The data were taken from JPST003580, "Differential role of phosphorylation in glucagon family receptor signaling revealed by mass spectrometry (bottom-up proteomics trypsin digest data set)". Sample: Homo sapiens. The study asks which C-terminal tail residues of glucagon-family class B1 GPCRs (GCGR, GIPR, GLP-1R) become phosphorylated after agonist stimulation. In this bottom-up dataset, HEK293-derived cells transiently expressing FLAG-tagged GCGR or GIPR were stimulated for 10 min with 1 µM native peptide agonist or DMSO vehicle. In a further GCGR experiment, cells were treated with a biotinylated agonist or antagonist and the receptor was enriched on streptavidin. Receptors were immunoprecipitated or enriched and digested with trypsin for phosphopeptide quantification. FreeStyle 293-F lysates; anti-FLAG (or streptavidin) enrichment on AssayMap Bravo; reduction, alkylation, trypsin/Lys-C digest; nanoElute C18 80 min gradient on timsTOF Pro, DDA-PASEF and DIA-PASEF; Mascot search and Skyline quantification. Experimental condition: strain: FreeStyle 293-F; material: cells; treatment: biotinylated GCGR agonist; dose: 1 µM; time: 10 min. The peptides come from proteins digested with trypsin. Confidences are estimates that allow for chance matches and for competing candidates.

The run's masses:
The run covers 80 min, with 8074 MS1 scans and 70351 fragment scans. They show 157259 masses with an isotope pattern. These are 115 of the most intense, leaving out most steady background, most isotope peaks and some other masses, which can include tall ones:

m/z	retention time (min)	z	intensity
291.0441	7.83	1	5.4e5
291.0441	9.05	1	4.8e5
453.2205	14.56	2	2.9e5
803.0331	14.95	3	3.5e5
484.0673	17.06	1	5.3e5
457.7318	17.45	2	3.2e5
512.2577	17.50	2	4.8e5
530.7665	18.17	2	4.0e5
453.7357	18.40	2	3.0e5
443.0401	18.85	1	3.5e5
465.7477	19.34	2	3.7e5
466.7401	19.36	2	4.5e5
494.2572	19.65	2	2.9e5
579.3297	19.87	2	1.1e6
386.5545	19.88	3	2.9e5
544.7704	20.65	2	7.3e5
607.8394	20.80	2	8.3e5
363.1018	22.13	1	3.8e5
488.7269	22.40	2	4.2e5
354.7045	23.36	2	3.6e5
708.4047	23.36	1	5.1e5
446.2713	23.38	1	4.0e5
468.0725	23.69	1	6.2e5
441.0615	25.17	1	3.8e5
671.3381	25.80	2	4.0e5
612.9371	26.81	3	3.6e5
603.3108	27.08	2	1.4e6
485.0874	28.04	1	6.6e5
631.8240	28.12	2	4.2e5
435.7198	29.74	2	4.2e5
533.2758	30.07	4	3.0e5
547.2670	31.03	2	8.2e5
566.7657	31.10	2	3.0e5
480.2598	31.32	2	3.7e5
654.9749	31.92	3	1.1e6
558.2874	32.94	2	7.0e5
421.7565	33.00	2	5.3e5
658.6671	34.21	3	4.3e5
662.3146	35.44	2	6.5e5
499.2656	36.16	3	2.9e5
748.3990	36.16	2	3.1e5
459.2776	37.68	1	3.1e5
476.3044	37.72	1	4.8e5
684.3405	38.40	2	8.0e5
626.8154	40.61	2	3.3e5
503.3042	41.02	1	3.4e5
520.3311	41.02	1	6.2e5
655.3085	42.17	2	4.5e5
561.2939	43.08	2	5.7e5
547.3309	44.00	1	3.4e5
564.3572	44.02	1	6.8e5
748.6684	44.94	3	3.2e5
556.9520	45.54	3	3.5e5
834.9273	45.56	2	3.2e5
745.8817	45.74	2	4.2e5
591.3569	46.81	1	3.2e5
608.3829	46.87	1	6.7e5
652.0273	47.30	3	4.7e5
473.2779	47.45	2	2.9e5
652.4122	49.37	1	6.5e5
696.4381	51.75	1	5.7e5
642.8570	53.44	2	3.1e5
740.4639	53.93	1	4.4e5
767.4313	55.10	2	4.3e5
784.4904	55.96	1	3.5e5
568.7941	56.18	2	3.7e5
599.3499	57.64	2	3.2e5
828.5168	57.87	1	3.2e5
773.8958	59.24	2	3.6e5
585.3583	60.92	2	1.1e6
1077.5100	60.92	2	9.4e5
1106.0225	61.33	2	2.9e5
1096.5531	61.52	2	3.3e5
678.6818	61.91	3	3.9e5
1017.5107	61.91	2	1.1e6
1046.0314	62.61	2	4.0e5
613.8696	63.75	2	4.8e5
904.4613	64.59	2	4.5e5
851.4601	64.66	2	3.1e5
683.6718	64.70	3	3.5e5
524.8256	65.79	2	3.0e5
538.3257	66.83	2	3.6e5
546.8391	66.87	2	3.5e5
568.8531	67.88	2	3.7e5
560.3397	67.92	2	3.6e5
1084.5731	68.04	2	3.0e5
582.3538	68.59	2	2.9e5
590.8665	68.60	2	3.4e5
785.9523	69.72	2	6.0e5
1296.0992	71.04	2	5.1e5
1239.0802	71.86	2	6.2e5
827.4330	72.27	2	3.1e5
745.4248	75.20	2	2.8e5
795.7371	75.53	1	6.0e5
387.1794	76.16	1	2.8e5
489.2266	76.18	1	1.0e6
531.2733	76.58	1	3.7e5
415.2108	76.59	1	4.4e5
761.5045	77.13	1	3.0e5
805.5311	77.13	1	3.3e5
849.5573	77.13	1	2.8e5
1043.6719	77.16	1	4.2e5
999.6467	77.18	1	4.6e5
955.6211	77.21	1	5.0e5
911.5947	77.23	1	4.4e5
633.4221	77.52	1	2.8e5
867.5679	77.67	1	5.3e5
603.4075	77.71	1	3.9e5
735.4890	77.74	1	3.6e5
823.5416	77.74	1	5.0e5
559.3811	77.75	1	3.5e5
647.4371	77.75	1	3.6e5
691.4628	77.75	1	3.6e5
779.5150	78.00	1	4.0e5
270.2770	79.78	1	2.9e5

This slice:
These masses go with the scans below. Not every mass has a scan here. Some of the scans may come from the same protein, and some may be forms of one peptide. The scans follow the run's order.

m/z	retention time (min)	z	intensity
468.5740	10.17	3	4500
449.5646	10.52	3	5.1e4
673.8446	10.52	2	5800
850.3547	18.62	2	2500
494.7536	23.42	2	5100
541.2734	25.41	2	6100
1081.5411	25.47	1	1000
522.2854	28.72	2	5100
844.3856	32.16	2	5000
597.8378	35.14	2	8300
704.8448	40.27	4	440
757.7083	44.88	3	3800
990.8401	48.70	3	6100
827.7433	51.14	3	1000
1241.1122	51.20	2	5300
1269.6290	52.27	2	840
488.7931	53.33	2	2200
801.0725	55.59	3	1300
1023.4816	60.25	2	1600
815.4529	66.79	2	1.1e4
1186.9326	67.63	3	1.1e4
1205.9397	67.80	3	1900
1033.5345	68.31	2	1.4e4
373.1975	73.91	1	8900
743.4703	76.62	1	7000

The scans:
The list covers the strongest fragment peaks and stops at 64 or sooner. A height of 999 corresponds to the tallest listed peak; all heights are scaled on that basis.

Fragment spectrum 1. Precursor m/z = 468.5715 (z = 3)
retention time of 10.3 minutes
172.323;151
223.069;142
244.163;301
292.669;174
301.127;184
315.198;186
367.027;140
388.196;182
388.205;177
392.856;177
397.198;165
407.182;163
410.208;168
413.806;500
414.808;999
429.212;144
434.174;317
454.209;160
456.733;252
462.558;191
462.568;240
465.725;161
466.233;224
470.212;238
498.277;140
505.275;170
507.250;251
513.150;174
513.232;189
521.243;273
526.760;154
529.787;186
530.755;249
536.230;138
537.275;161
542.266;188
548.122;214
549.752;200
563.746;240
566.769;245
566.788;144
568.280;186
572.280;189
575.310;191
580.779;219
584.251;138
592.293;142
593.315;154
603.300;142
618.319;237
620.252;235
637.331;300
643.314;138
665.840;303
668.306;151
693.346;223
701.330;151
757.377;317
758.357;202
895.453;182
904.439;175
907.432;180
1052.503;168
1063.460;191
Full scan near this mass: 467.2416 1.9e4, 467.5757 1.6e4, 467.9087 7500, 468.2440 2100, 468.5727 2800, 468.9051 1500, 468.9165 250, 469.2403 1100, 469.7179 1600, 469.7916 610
Fragment matches: -
Rank 1: no confident match

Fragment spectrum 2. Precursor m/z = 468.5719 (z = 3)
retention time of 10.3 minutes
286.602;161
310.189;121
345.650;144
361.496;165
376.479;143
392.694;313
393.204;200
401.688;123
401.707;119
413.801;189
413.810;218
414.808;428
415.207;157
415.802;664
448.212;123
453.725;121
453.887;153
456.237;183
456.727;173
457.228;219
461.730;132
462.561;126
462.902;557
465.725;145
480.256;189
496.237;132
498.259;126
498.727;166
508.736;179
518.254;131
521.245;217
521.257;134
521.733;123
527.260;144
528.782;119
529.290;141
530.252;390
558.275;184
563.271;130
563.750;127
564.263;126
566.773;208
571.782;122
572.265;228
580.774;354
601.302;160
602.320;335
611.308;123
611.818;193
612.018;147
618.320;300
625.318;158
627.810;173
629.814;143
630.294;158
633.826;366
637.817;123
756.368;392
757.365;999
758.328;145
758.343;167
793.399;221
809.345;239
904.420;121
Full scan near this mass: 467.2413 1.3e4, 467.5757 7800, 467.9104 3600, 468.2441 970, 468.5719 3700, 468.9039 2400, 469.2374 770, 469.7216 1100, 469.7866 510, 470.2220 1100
Fragment matches: -
Rank 1: not identified

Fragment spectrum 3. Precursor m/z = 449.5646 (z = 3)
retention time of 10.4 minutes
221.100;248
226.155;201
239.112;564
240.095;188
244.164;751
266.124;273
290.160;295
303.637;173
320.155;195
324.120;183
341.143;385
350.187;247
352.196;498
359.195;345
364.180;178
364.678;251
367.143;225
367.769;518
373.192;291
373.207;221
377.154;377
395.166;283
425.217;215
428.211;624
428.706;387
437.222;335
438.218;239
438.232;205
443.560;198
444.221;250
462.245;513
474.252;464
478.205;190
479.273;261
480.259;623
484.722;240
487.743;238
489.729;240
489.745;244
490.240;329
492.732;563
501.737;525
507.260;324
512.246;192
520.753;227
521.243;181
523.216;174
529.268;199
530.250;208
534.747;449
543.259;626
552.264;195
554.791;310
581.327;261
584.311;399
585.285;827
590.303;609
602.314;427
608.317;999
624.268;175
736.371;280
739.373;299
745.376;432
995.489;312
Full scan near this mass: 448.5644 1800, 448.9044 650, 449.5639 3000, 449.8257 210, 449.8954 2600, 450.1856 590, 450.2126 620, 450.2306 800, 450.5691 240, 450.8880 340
Fragment matches: 244.16 y2 +PK, 474.25 y4 +ET, 602.31 y5 +Q, 739.37 y6 +H, 995.49 y8 +QQ, 554.79 y9++ +L, 239.11 b2 +HT, 352.20 b3 +L, 480.26 b4 +Q, 608.32 b5 +Q, 745.38 b6 +H, 373.19 b6++, 437.22 b7++ +Q, 501.74 b8++ +E, 552.26 b9++ +T, 226.16 y2-H2O, 584.31 y5-H2O, 585.29 y5-NH3, 425.22 y7-H2O++, 489.73 y8-NH3++, 221.10 b2-H2O, 462.25 b4-H2O, 590.30 b5-H2O, 364.18 b6-H2O++, 364.68 b6-NH3++, 428.21 b7-H2O++, 428.71 b7-NH3++, 492.73 b8-H2O++, 543.26 b9-H2O++, 443.56 parent-H2O+++, 266.12 QH internal, 377.15 HQE-H2O internal, 395.17 HQE internal
Rank 1: HTLQQHQETPK
Confidence: 99%
Next best: none
From: FMR1-interacting protein NUFIP2 (NUFIP2, Q7Z417)

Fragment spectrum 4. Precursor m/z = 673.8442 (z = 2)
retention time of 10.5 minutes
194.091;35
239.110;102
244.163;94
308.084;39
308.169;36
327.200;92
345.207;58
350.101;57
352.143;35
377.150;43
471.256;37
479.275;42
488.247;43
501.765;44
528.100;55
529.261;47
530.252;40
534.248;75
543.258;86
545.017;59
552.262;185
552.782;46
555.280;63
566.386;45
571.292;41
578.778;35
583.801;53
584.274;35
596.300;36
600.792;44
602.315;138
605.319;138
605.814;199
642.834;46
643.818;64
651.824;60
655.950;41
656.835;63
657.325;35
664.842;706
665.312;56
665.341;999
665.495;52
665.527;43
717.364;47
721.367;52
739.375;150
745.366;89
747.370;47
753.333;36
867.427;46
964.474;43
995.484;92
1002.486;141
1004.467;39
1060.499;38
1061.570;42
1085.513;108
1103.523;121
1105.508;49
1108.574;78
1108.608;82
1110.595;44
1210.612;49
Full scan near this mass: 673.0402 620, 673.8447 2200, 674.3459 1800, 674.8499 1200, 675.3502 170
Same neutral mass as scan 3, in a different charge state and at about the same time. The peaks in common include scan 3's b2, b6, b9++, y2, y5, y6 and y8.
Fragment matches: 244.16 y2 +PK, 345.21 y3 +T, 602.32 y5 +QE, 739.38 y6 +H, 867.43 y7 +Q, 995.48 y8 +Q, 1108.57 y9 +L, 605.32 y10++ +T, 239.11 b2 +HT, 745.37 b6, 1002.49 b8 +QE, 1103.52 b9 +T, 552.26 b9++, 600.79 b10++ +P, 327.20 y3-H2O, 721.37 y6-H2O, 596.30 y10-H2O++, 1085.51 b9-H2O, 543.26 b9-H2O++, 664.84 parent-H2O++, 665.34 parent-NH3++, 471.26 TLQQ internal
Rank 1: HTLQQHQETPK
Confidence: 99%
Next best: none
From: FMR1-interacting protein NUFIP2 (NUFIP2, Q7Z417)

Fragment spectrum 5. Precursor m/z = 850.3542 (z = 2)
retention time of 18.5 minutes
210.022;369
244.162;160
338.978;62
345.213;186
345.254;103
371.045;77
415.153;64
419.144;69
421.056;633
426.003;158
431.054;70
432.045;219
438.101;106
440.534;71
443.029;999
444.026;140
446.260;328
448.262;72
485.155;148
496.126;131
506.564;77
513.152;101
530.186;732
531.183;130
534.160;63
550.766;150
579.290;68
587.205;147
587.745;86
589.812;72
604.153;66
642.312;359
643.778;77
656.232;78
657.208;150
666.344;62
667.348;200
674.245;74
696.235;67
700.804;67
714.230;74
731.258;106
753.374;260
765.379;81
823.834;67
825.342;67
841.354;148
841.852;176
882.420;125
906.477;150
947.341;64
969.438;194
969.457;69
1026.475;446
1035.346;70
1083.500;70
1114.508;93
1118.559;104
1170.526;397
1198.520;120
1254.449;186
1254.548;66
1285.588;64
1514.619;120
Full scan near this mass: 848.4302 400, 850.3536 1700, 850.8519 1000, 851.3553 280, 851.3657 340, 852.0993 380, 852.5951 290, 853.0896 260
Fragment matches: 244.16 y2 +PK, 345.21 y3 +T, 446.26 y4 +T, 666.34 y6 +GY, 753.37 y7 +S, 882.42 y8 +E, 969.46 y9 +S, 1026.48 y10 +G, 1170.53 y12 +GS, 1514.62 y15 +DND, 415.15 b4, 530.19 b5 +D, 587.21 b6 +G, 674.25 b7 +S, 731.26 b8 +G, 947.34 b10 +SE, 1254.45 b13 +SGY, 513.15 b5-NH3, 656.23 b7-H2O, 657.21 b7-NH3, 714.23 b8-NH3, 841.35 parent-H2O++, 841.85 parent-NH3++
Rank 1: (+57.02)-GADNDGSGSESGYTTPK
Confidence: 70%
Next best: another sequence or form (30%)
From: FMR1-interacting protein NUFIP2 (NUFIP2, Q7Z417), if the peptide is right

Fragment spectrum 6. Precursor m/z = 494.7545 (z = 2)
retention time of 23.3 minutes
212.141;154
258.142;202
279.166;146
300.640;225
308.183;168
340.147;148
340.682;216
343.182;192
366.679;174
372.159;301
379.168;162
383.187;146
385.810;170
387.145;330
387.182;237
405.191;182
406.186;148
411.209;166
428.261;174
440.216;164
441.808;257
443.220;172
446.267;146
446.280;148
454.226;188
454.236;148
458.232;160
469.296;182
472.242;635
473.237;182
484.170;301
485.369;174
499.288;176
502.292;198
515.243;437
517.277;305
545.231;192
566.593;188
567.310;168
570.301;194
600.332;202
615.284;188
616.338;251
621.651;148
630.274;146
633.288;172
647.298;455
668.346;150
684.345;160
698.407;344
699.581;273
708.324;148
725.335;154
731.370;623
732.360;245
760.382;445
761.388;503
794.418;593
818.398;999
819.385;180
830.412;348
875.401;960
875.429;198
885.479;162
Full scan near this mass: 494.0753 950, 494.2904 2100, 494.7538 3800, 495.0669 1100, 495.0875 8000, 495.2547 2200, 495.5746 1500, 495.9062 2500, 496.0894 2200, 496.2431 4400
Fragment matches: 517.28 y4, 616.34 y5 +V, 731.37 y6 +D, 818.40 y7 +S, 258.14 b2 +(+57.02)-LS, 472.24 b4 +DV, 454.23 b4-H2O
Rank 1: (+57.02)-LSDVNVER
Confidence: 45%
Next best: LDLNQEEK (25%); another sequence or form (30%)
From: Probable helicase with zinc finger domain (HELZ, P42694), if the peptide is right

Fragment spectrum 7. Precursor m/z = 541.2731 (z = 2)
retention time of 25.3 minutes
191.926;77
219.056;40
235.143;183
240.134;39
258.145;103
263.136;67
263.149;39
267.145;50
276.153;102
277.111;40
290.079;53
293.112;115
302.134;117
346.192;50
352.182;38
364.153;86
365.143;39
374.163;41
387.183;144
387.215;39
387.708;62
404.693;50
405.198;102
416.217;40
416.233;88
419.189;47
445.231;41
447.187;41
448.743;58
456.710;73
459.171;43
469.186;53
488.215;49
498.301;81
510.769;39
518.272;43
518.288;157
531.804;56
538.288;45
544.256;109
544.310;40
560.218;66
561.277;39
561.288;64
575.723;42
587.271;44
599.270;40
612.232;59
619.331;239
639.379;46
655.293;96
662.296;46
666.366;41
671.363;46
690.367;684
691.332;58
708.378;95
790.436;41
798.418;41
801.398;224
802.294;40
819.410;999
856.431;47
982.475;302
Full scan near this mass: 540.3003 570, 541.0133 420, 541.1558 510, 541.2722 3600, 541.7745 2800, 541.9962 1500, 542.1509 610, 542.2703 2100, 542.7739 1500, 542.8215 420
Fragment matches: 276.15 y2 +EK, 405.20 y3 +E, 518.29 y4 +I, 619.33 y5 +T, 690.37 y6 +A, 819.41 y7 +E, 982.48 y8 +Y, 263.14 b2 +VY, 258.15 y2-H2O, 387.18 y3-H2O, 801.40 y7-H2O, 235.14 a2, 293.11 YE internal, 302.13 EAT internal, 364.15 YEA internal
Rank 1: VYEATIEEK
Confidence: 99%
Next best: none
From: Probable helicase with zinc finger domain (HELZ, P42694)

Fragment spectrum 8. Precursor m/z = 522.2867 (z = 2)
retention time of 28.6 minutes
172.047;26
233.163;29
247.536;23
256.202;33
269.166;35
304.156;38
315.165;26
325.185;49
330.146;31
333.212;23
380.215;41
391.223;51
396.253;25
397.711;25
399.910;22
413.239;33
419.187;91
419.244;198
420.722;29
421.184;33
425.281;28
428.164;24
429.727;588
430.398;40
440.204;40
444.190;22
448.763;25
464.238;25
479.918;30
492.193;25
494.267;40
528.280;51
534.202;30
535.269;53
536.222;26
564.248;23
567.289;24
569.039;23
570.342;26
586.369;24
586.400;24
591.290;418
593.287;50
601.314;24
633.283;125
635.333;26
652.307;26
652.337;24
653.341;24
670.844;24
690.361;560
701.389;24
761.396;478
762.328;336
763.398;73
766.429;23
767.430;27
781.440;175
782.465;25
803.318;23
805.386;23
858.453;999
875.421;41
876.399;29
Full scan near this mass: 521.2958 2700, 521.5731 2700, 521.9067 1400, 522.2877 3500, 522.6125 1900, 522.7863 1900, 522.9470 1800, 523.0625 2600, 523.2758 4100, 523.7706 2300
Fragment matches: 419.24 y3 +MLR, 591.29 y5 +GD, 690.36 y6 +V, 761.40 y7 +A, 858.45 y8 +P, 429.73 y8++, 420.72 y8-H2O++, 325.19 PAVG internal
Rank 1: GKPAVGDMLR
Confidence: 99%
Next best: none
From: FMR1-interacting protein NUFIP2 (NUFIP2, Q7Z417)

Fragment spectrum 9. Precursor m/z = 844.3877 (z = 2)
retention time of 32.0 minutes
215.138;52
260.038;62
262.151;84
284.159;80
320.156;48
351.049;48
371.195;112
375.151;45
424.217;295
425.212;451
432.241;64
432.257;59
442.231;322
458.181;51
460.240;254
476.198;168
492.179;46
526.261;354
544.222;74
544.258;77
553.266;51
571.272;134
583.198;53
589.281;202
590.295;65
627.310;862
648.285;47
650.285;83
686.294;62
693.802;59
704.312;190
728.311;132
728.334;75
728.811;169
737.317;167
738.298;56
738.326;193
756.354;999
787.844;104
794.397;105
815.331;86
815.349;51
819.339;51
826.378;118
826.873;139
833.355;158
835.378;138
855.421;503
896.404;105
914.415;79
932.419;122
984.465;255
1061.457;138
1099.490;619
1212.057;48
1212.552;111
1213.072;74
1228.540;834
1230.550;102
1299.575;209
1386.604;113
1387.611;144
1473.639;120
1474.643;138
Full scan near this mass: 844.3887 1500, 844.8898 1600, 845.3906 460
Fragment matches: 262.15 y2 +SR, 425.21 y3 +Y, 526.26 y4 +T, 627.31 y5 +T, 756.35 y6 +E, 855.42 y7 +V, 984.47 y8 +E, 1099.49 y9 +D, 1228.54 y10 +E, 1299.58 y11 +A, 650.29 y11++, 1386.60 y12 +S, 693.80 y12++, 1473.64 y13 +S, 737.32 y13++, 787.84 y14++ +T, 215.14 b2 +LT, 460.24 b5 +SSA, 589.28 b6 +E, 704.31 b7 +D, 833.36 b8 +E, 932.42 b9 +V, 1061.46 b10 +E, 728.31 y13-H2O++, 728.81 y13-NH3++, 284.16 b3-H2O, 371.20 b4-H2O, 442.23 b5-H2O, 571.27 b6-H2O, 686.29 b7-H2O, 815.35 b8-H2O, 914.42 b9-H2O, 835.38 parent-H2O++, 375.15 SSAE internal, 1387.61 y12 iso1, 1474.64 y13 iso1
Rank 1: LTSSAEDEVETTYSR
Confidence: 99%
Next best: none
From: Probable helicase with zinc finger domain (HELZ, P42694)

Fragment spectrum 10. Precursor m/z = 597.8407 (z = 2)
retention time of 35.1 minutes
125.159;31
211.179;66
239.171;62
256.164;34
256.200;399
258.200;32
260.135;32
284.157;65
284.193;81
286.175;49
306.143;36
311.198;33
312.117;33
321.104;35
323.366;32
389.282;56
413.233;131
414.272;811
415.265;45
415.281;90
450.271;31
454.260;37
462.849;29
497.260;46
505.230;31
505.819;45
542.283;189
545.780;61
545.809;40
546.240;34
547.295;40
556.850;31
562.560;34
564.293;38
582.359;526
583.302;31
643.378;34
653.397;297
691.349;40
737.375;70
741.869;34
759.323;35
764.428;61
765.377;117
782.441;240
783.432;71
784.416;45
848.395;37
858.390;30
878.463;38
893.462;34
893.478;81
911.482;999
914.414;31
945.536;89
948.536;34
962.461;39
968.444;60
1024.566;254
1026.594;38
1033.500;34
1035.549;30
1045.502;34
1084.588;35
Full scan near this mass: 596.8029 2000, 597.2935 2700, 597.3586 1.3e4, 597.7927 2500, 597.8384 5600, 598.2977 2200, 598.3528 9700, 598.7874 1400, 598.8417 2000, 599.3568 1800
Fragment matches: 414.27 y4, 582.36 y6 +PA, 653.40 y7 +A, 782.44 y8 +E, 911.48 y9 +E, 1024.57 y10 +I, 284.19 b2 +(+57.02)-II, 413.23 b3 +E, 542.28 b4 +E, 878.46 b8, 764.43 y8-H2O, 893.48 y9-H2O, 256.20 a2
Rank 1: (+57.02)-IIEEAPAPGIK
Confidence: 90%
Next best: none
From: Methylcrotonoyl-CoA carboxylase subunit alpha, mitochondrial (MCCC1, Q96RQ3)

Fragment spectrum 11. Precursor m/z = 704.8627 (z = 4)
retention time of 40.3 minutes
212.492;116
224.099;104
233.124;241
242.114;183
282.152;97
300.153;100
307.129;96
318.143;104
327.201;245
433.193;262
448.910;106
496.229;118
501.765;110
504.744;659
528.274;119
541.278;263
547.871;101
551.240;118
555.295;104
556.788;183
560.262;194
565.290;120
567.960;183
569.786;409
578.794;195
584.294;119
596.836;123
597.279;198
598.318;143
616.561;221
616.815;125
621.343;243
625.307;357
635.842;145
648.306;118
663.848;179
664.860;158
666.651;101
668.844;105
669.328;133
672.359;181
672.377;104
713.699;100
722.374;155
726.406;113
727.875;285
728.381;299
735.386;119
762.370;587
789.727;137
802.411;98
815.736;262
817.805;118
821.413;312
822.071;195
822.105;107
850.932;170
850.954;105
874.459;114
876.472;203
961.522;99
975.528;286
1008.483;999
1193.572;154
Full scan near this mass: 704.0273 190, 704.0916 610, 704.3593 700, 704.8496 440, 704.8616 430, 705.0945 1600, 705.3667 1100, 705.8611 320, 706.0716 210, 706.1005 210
Fragment matches: 541.28 y4, 669.33 y5 +Q, 1008.48 y8 +PQN, 504.74 y8++, 1193.57 y10 +GQ, 597.28 y10++, 802.41 y14++, 850.93 y15++ +P, 821.41 y22+++, 668.84 y24++++ +PI, 242.11 b3 +GSP, 496.23 y8-NH3++, 560.26 y9-NH3++, 224.10 b3-H2O, 318.14 PYG internal, 625.31 PYGLGH internal
Rank 1: GSPIPYGLGHHPPVTIGQPQNQHQEK
Confidence: 90%
Next best: none
From: Probable helicase with zinc finger domain (HELZ, P42694)

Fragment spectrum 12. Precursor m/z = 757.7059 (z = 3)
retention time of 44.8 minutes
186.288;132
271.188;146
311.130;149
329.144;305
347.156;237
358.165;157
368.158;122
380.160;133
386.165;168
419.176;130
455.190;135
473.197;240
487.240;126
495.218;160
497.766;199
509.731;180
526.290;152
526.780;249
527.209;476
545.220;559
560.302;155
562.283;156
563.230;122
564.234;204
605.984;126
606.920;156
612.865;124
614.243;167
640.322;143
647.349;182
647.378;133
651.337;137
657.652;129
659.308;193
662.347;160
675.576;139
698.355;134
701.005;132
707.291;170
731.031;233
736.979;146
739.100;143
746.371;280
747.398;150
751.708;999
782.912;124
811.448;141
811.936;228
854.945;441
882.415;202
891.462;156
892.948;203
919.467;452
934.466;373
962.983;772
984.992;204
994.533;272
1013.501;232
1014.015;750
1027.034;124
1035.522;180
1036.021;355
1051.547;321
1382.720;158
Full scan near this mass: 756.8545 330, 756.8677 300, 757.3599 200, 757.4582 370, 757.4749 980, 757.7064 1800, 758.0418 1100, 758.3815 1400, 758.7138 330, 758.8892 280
Fragment matches: -
Rank 1: no reliable match

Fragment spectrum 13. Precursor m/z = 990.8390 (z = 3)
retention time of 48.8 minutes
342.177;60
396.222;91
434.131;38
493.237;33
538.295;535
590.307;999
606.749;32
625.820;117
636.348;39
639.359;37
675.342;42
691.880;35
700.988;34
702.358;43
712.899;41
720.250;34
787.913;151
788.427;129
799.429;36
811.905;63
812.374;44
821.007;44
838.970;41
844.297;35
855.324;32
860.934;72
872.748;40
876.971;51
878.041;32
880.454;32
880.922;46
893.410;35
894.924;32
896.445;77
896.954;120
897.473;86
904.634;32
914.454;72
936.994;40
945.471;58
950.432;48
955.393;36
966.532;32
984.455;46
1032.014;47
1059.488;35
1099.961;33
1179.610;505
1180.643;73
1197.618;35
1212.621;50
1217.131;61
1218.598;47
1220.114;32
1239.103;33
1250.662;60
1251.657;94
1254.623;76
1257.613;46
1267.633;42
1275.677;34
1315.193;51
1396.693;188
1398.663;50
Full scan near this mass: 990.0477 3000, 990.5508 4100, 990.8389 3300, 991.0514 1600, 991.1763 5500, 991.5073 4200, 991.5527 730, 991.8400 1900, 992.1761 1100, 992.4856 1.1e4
Fragment matches: -
Rank 1: no peptide assigned

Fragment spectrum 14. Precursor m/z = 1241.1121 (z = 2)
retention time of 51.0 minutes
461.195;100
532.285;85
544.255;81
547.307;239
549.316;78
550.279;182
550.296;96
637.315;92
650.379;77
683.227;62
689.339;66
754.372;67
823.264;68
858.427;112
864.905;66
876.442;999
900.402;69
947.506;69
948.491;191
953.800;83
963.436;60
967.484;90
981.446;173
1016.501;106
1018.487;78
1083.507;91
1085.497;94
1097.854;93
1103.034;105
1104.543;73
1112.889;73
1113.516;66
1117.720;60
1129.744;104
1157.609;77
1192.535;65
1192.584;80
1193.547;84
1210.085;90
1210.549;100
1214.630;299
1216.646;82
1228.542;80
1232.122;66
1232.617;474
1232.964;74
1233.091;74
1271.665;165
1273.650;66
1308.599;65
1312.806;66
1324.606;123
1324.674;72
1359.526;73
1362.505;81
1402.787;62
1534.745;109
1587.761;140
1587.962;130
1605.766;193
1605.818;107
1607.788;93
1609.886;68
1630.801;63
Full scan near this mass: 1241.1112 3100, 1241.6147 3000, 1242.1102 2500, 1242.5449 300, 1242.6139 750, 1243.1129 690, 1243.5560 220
Fragment matches: 547.31 y5, 876.44 y8 +PMT, 1157.61 y11 +PLA, 1214.63 y12 +G, 1271.67 y13 +G, 1103.03 y22++, 550.28 b5, 637.32 b6 +S, 981.45 b9 +SQE, 1210.55 b11 +TQ, 1324.61 b13 +GG, 1534.75 b15 +PL, 1605.77 b16 +A, 858.43 y8-H2O, 532.29 b5-H2O, 963.44 b9-H2O, 1192.54 b11-H2O, 1193.55 b11-NH3, 1587.76 b16-H2O, 1232.12 parent-H2O++, 1232.62 parent-NH3++
Rank 1: YLSSVSSQETQGGPLAPMTGTIEK
Confidence: 90%
Next best: none
From: Methylcrotonoyl-CoA carboxylase subunit alpha, mitochondrial (MCCC1, Q96RQ3)

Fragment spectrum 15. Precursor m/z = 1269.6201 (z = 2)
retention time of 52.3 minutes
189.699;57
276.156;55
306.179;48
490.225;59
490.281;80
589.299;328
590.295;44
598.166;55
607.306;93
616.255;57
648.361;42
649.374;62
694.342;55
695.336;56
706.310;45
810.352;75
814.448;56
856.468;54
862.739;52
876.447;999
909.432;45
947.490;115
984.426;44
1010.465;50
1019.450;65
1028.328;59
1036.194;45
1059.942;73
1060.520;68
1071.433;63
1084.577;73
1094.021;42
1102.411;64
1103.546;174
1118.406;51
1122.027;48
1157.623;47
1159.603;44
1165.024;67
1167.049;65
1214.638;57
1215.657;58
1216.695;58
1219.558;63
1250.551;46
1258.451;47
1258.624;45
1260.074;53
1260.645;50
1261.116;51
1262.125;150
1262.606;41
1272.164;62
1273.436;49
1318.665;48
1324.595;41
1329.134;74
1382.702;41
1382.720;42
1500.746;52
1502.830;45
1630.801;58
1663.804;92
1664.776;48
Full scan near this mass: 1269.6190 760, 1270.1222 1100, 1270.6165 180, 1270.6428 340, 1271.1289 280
Relative to scan 14, the neutral mass is about 57.02 Da heavier. Recurring here: scan 14's y8, y11 and y12. Shifted by that mass: that scan's b5 to 607.31, b6 to 694.34.
Fragment matches: 276.16 y2 +EK, 490.28 y4 +TI, 648.36 y6 +TG, 876.45 y8 +PM, 947.49 y9 +A, 1157.62 y11 +PL, 1214.64 y12 +G, 1500.75 y15 +TQG, 1159.60 y23++, 607.31 b5, 694.34 b6 +S, 909.43 b8 +SQ, 1324.60 b12, 1382.70 y14-NH3, 1094.02 y22-H2O++, 490.23 b4-H2O, 589.30 b5-H2O, 1250.55 b11-NH3, 306.18 a2, 1261.12 parent-NH3++
Rank 1: (+57.02)-YLSSVSSQETQGGPLAPMTGTIEK
Confidence: 85%
Next best: another sequence or form (15%)
From: Methylcrotonoyl-CoA carboxylase subunit alpha, mitochondrial (MCCC1, Q96RQ3)

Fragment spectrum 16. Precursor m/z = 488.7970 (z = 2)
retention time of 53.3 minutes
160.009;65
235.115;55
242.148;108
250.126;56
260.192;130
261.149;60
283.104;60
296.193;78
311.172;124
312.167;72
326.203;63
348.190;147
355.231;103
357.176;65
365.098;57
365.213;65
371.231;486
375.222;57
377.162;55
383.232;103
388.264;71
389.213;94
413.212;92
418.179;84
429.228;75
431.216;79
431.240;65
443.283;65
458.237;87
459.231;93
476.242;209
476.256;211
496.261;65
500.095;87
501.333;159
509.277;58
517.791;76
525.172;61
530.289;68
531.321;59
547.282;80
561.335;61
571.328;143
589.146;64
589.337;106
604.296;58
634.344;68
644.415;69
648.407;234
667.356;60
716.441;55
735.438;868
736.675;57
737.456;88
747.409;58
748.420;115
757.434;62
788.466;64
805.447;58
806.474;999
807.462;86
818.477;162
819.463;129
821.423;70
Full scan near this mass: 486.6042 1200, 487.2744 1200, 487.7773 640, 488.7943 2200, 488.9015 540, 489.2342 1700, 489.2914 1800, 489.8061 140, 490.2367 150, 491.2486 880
Fragment matches: 260.19 y2 +LK, 501.33 y4 +LQ, 648.41 y5 +F, 735.44 y6 +S, 806.47 y7 +A, 242.15 b2 +(+57.02)-IA, 476.26 b4 +SF, 589.34 b5 +L, 371.23 y3-NH3, 788.47 y7-H2O, 311.17 b3-H2O, 458.24 b4-H2O, 571.33 b5-H2O, 561.34 a5, 348.19 SFL internal, 355.23 LQL internal
Rank 1: (+57.02)-IASFLQLK
Confidence: 90%
Next best: none
From: Probable helicase with zinc finger domain (HELZ, P42694)

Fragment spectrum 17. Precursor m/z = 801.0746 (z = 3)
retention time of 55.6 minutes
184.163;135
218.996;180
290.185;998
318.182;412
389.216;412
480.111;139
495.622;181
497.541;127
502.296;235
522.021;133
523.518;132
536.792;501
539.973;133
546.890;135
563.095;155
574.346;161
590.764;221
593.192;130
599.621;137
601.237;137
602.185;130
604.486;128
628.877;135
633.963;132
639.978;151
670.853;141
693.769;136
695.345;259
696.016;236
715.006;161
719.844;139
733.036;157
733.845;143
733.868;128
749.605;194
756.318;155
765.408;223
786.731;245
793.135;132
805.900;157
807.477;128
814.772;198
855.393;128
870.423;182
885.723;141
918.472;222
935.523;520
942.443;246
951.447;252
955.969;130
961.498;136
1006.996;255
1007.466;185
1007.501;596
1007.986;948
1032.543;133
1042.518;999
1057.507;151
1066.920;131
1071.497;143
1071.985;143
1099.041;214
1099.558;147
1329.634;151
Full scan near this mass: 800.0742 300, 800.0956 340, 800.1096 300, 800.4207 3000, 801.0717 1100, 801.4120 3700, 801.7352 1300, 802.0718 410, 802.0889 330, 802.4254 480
Fragment matches: 765.41 y6, 935.52 y8 +GI, 536.79 y9++ +H, 870.42 y15++, 1007.00 y17++ +LC(+57.02), 1042.52 y18++ +A, 695.35 y18+++, 1099.04 y19++ +I, 733.04 y19+++, 318.18 b2 +(+57.02)-FI, 389.22 b3 +A, 502.30 b4 +L, 1329.63 b11, 733.85 b12++ +H, 1007.47 b17++, 1071.50 b18++ +Q, 290.19 a2, 1007.50 y17++ iso1
Rank 1: (+57.02)-FIALC(+57.02)HENSSLHGITFEQIK
Confidence: 80%
Next best: another sequence or form (20%)
From: Probable helicase with zinc finger domain (HELZ, P42694), if the peptide is right

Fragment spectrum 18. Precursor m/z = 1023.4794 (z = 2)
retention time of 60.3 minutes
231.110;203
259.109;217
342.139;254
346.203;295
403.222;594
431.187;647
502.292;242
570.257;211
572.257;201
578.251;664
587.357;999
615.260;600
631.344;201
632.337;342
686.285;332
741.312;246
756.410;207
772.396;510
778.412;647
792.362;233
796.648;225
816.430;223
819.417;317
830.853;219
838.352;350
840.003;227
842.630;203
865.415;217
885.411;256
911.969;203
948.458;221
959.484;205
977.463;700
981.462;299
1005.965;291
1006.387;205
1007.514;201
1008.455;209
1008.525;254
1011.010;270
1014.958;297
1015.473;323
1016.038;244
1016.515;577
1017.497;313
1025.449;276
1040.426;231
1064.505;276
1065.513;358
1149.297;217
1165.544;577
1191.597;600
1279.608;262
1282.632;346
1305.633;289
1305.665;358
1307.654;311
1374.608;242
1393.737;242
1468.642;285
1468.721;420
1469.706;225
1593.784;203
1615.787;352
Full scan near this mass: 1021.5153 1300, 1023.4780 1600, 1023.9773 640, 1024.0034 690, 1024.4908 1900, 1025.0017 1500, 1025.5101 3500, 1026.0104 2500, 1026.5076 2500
Fragment matches: 403.22 y3 +VER, 502.29 y4 +V, 631.34 y5 +E, 778.41 y6 +F, 1191.60 y10, 1305.63 y11 +N, 1468.72 y12 +Y, 1615.79 y13 +F, 259.11 b2 +(+57.02)-NS, 431.19 b4 +TA, 578.25 b5 +F, 741.31 b6 +Y, 1040.43 b9 +NNA, 885.41 y15-H2O++, 342.14 b3-H2O, 838.35 b7-NH3, 231.11 a2, 1014.96 parent-NH3++
Rank 1: (+57.02)-NSTAFYNNAEVFEVVER
Confidence: 65%
Next best: another sequence or form (35%)
From: Probable helicase with zinc finger domain (HELZ, P42694), if the peptide is right

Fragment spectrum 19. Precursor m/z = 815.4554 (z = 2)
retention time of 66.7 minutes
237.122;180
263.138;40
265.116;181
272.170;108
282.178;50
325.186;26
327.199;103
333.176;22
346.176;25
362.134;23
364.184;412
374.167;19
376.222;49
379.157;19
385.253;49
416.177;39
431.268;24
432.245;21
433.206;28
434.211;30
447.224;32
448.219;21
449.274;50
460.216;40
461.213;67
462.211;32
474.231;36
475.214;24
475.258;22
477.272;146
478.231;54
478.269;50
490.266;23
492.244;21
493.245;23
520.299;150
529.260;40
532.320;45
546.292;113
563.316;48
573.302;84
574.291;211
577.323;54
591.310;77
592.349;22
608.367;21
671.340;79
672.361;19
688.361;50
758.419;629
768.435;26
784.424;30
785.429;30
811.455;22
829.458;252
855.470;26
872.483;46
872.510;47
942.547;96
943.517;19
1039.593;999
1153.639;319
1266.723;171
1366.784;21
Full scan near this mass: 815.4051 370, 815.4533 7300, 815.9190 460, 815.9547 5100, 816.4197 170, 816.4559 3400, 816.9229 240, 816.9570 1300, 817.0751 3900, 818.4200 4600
Fragment matches: 272.17 y2 +PR, 385.25 y3 +I, 532.32 y4 +F, 758.42 y6 +PE, 829.46 y7 +A, 942.55 y8 +L, 1039.59 y9 +P, 520.30 y9++, 1153.64 y10 +N, 577.32 y10++, 1266.72 y11 +L, 265.12 b2 +TY, 364.18 b3 +V, 477.27 b4 +L, 591.31 b5 +N, 688.36 b6 +P, 872.48 b8 +LA, 811.46 y7-H2O, 346.18 b3-H2O, 573.30 b5-H2O, 574.29 b5-NH3, 671.34 b6-NH3, 784.42 b7-NH3, 855.47 b8-NH3, 237.12 a2, 449.27 a4, 563.32 a5, 263.14 YV internal, 282.18 PLA internal, 325.19 LNP internal, 327.20 VLN internal, 374.17 PEF internal, 376.22 YVL internal, 490.27 YVLN internal, 785.43 b7-NH3 iso1
Rank 1: TYVLNPLAPEFIPR
Confidence: 99%
Next best: none
From: Probable helicase with zinc finger domain (HELZ, P42694)

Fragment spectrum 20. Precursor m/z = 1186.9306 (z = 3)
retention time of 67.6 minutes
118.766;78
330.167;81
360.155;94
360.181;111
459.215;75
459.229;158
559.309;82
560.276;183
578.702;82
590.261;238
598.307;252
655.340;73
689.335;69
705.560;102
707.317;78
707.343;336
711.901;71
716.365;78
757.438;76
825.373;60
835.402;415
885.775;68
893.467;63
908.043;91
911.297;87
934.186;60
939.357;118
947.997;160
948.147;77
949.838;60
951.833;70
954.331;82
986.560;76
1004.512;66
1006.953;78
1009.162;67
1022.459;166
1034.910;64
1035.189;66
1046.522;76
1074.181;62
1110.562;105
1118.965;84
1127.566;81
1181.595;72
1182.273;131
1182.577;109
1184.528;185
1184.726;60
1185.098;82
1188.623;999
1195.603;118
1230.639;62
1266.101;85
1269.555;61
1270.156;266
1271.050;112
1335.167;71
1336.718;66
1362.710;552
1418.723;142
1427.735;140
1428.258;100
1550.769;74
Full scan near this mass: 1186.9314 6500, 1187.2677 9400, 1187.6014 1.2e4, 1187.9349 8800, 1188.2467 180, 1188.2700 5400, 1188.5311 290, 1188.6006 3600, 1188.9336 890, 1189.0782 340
Fragment matches: 1195.60 y11, 598.31 y11++, 1362.71 y26++, 1550.77 y29++ +TFQ, 360.16 b3 +VME, 459.23 b4 +V, 560.28 b5 +T, 707.34 b6 +F, 835.40 b7 +Q, 1184.53 b10 +GEY, 689.34 b6-H2O, 330.17 EVT internal
Rank 1: VMEVTFQGEYPATLVSQGAEIIPSGTEHPVFPK
Confidence: 60%
Next best: another sequence or form (40%)
From: FMR1-interacting protein NUFIP2 (NUFIP2, Q7Z417), if the peptide is right

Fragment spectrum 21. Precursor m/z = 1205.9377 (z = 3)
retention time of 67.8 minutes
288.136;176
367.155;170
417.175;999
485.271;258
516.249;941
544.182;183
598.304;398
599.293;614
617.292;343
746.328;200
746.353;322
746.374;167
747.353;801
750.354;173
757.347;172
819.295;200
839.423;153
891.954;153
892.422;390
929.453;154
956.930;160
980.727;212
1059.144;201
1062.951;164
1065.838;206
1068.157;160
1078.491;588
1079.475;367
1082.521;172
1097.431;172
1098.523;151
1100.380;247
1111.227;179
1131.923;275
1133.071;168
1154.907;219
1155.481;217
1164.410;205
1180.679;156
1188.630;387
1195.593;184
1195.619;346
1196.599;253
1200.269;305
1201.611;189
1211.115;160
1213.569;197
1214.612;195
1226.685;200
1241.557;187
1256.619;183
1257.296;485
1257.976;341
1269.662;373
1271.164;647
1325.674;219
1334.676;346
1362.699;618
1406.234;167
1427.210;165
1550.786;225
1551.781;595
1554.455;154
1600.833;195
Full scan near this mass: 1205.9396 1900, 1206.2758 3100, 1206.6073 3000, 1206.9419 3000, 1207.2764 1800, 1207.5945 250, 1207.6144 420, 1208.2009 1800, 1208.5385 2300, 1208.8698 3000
Fragment matches: 1195.62 y11, 598.30 y11++, 1269.66 y24++, 1362.70 y26++ +GE, 1550.79 y29++ +TFQ, 288.14 b2 +(+57.02)-VM, 417.18 b3 +E, 516.25 b4 +V, 617.29 b5 +T, 892.42 b7 +FQ, 1078.49 b9 +GE, 1241.56 b10 +Y, 1325.67 y25-NH3++, 599.29 b5-H2O, 746.35 b6-H2O, 1200.27 parent-NH3+++
Rank 1: (+57.02)-VMEVTFQGEYPATLVSQGAEIIPSGTEHPVFPK
Confidence: 40%
Next best: another sequence or form (60%)
From: FMR1-interacting protein NUFIP2 (NUFIP2, Q7Z417), if the peptide is right

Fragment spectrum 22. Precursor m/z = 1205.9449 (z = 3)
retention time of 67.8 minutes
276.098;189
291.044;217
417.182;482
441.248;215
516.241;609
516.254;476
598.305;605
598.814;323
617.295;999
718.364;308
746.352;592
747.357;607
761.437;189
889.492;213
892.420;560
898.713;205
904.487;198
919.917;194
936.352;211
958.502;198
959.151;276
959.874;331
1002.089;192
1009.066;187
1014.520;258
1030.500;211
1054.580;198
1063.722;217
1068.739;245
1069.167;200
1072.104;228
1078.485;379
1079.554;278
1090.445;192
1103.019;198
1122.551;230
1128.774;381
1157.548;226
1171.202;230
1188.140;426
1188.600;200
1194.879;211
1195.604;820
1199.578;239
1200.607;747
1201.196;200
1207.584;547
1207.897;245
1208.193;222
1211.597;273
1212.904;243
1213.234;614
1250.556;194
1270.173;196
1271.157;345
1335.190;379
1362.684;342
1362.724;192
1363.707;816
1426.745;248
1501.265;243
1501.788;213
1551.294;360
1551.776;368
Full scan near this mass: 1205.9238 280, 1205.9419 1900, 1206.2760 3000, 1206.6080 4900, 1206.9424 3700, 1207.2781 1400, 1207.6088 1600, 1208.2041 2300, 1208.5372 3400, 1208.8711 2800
Fragment matches: 1195.60 y11, 598.31 y11++, 1188.14 y23++, 1362.68 y26++ +GEY, 1426.75 y27++ +Q, 417.18 b3 +(+57.02)-VME, 516.25 b4 +V, 617.30 b5 +T, 892.42 b7 +FQ, 1078.49 b9 +GE, 746.35 b6-H2O, 441.25 PVFP internal
Rank 1: (+57.02)-VMEVTFQGEYPATLVSQGAEIIPSGTEHPVFPK
Confidence: 40%
Next best: another sequence or form (60%)
From: FMR1-interacting protein NUFIP2 (NUFIP2, Q7Z417), if the peptide is right

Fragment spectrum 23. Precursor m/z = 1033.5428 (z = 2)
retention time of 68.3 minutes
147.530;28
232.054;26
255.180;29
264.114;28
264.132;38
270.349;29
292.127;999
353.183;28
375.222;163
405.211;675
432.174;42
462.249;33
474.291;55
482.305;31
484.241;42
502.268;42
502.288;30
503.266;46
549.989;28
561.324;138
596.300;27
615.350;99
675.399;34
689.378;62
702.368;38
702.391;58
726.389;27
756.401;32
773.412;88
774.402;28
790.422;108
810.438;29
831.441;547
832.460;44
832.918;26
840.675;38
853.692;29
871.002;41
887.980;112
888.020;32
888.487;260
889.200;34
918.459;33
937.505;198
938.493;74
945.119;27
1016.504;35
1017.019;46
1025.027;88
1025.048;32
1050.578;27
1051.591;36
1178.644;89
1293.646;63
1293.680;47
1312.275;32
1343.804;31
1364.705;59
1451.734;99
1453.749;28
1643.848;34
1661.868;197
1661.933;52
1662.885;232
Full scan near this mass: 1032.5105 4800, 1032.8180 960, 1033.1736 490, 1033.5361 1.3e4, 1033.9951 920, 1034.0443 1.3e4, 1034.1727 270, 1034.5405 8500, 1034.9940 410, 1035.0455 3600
Fragment matches: 375.22 y3 +LDK, 474.29 y4 +V, 561.32 y5 +S, 689.38 y6 +Q, 790.42 y7 +T, 937.51 y8 +F, 1050.58 y9 +L, 1178.64 y10 +Q, 1293.68 y11 +D, 1364.71 y12 +A, 1451.73 y13 +S, 1661.87 y15 +PL, 831.44 y15++, 887.98 y16++ +I, 292.13 b2 +YQ, 405.21 b3 +I, 502.27 b4 +P, 615.35 b5 +L, 702.39 b6 +S, 773.41 b7 +A, 1016.50 b9 +DQ, 774.40 y14-NH3++, 1643.85 y15-H2O, 756.40 b7-NH3, 264.13 a2, 1025.03 parent-NH3++, 484.24 PLSAD internal, 1662.89 y15 iso1
Rank 1: YQIPLSADQLFTQSVLDK
Confidence: 99%
Next best: none
From: Probable helicase with zinc finger domain (HELZ, P42694)

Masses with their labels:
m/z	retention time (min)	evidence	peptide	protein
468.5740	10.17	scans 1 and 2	unassigned	-
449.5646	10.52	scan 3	HTLQQHQETPK	NUFIP2
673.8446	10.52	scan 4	HTLQQHQETPK	NUFIP2
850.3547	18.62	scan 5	(+57.02)-GADNDGSGSESGYTTPK (uncertain)	NUFIP2, if the peptide is right
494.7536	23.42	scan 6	(+57.02)-LSDVNVER (only a guess)	HELZ, if the peptide is right
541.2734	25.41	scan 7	VYEATIEEK	HELZ
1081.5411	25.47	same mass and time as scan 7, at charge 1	VYEATIEEK	HELZ
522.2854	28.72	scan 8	GKPAVGDMLR	NUFIP2
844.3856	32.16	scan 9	LTSSAEDEVETTYSR	HELZ
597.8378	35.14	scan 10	(+57.02)-IIEEAPAPGIK	MCCC1
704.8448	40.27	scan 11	GSPIPYGLGHHPPVTIGQPQNQHQEK	HELZ
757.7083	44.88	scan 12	unassigned	-
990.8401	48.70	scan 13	unassigned	-
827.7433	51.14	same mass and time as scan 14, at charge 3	YLSSVSSQETQGGPLAPMTGTIEK	MCCC1
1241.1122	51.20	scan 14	YLSSVSSQETQGGPLAPMTGTIEK	MCCC1
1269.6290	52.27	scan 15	(+57.02)-YLSSVSSQETQGGPLAPMTGTIEK	MCCC1
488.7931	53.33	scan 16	(+57.02)-IASFLQLK	HELZ
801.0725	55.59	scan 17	(+57.02)-FIALC(+57.02)HENSSLHGITFEQIK (uncertain)	HELZ, if the peptide is right
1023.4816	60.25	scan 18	(+57.02)-NSTAFYNNAEVFEVVER (uncertain)	HELZ, if the peptide is right
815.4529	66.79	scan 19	TYVLNPLAPEFIPR	HELZ
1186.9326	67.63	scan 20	VMEVTFQGEYPATLVSQGAEIIPSGTEHPVFPK (uncertain)	NUFIP2, if the peptide is right
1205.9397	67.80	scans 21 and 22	(+57.02)-VMEVTFQGEYPATLVSQGAEIIPSGTEHPVFPK (only a guess)	NUFIP2, if the peptide is right
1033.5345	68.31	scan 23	YQIPLSADQLFTQSVLDK	HELZ
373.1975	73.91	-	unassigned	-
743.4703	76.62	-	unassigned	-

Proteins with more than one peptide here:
- Scans 3, 4 and 8: 2 peptides of FMR1-interacting protein NUFIP2 (NUFIP2, Q7Z417). These scans cover residues 79-89 and 292-301 of its 695 residues. Scans 5, 20, 21 and 22 may belong here too.
- Scans 7, 9, 11, 16, 19 and 23: 6 peptides of Probable helicase with zinc finger domain (HELZ, P42694). These scans cover residues 64-71, 432-449, 554-562, 1097-1110, 1246-1271 and 1561-1575 of its 1942 residues. Scans 6, 17 and 18 may belong here too.
- Scans 10, 14 and 15: 2 peptides of Methylcrotonoyl-CoA carboxylase subunit alpha, mitochondrial (MCCC1, Q96RQ3). These scans cover residues 285-295 and 636-659 of its 725 residues.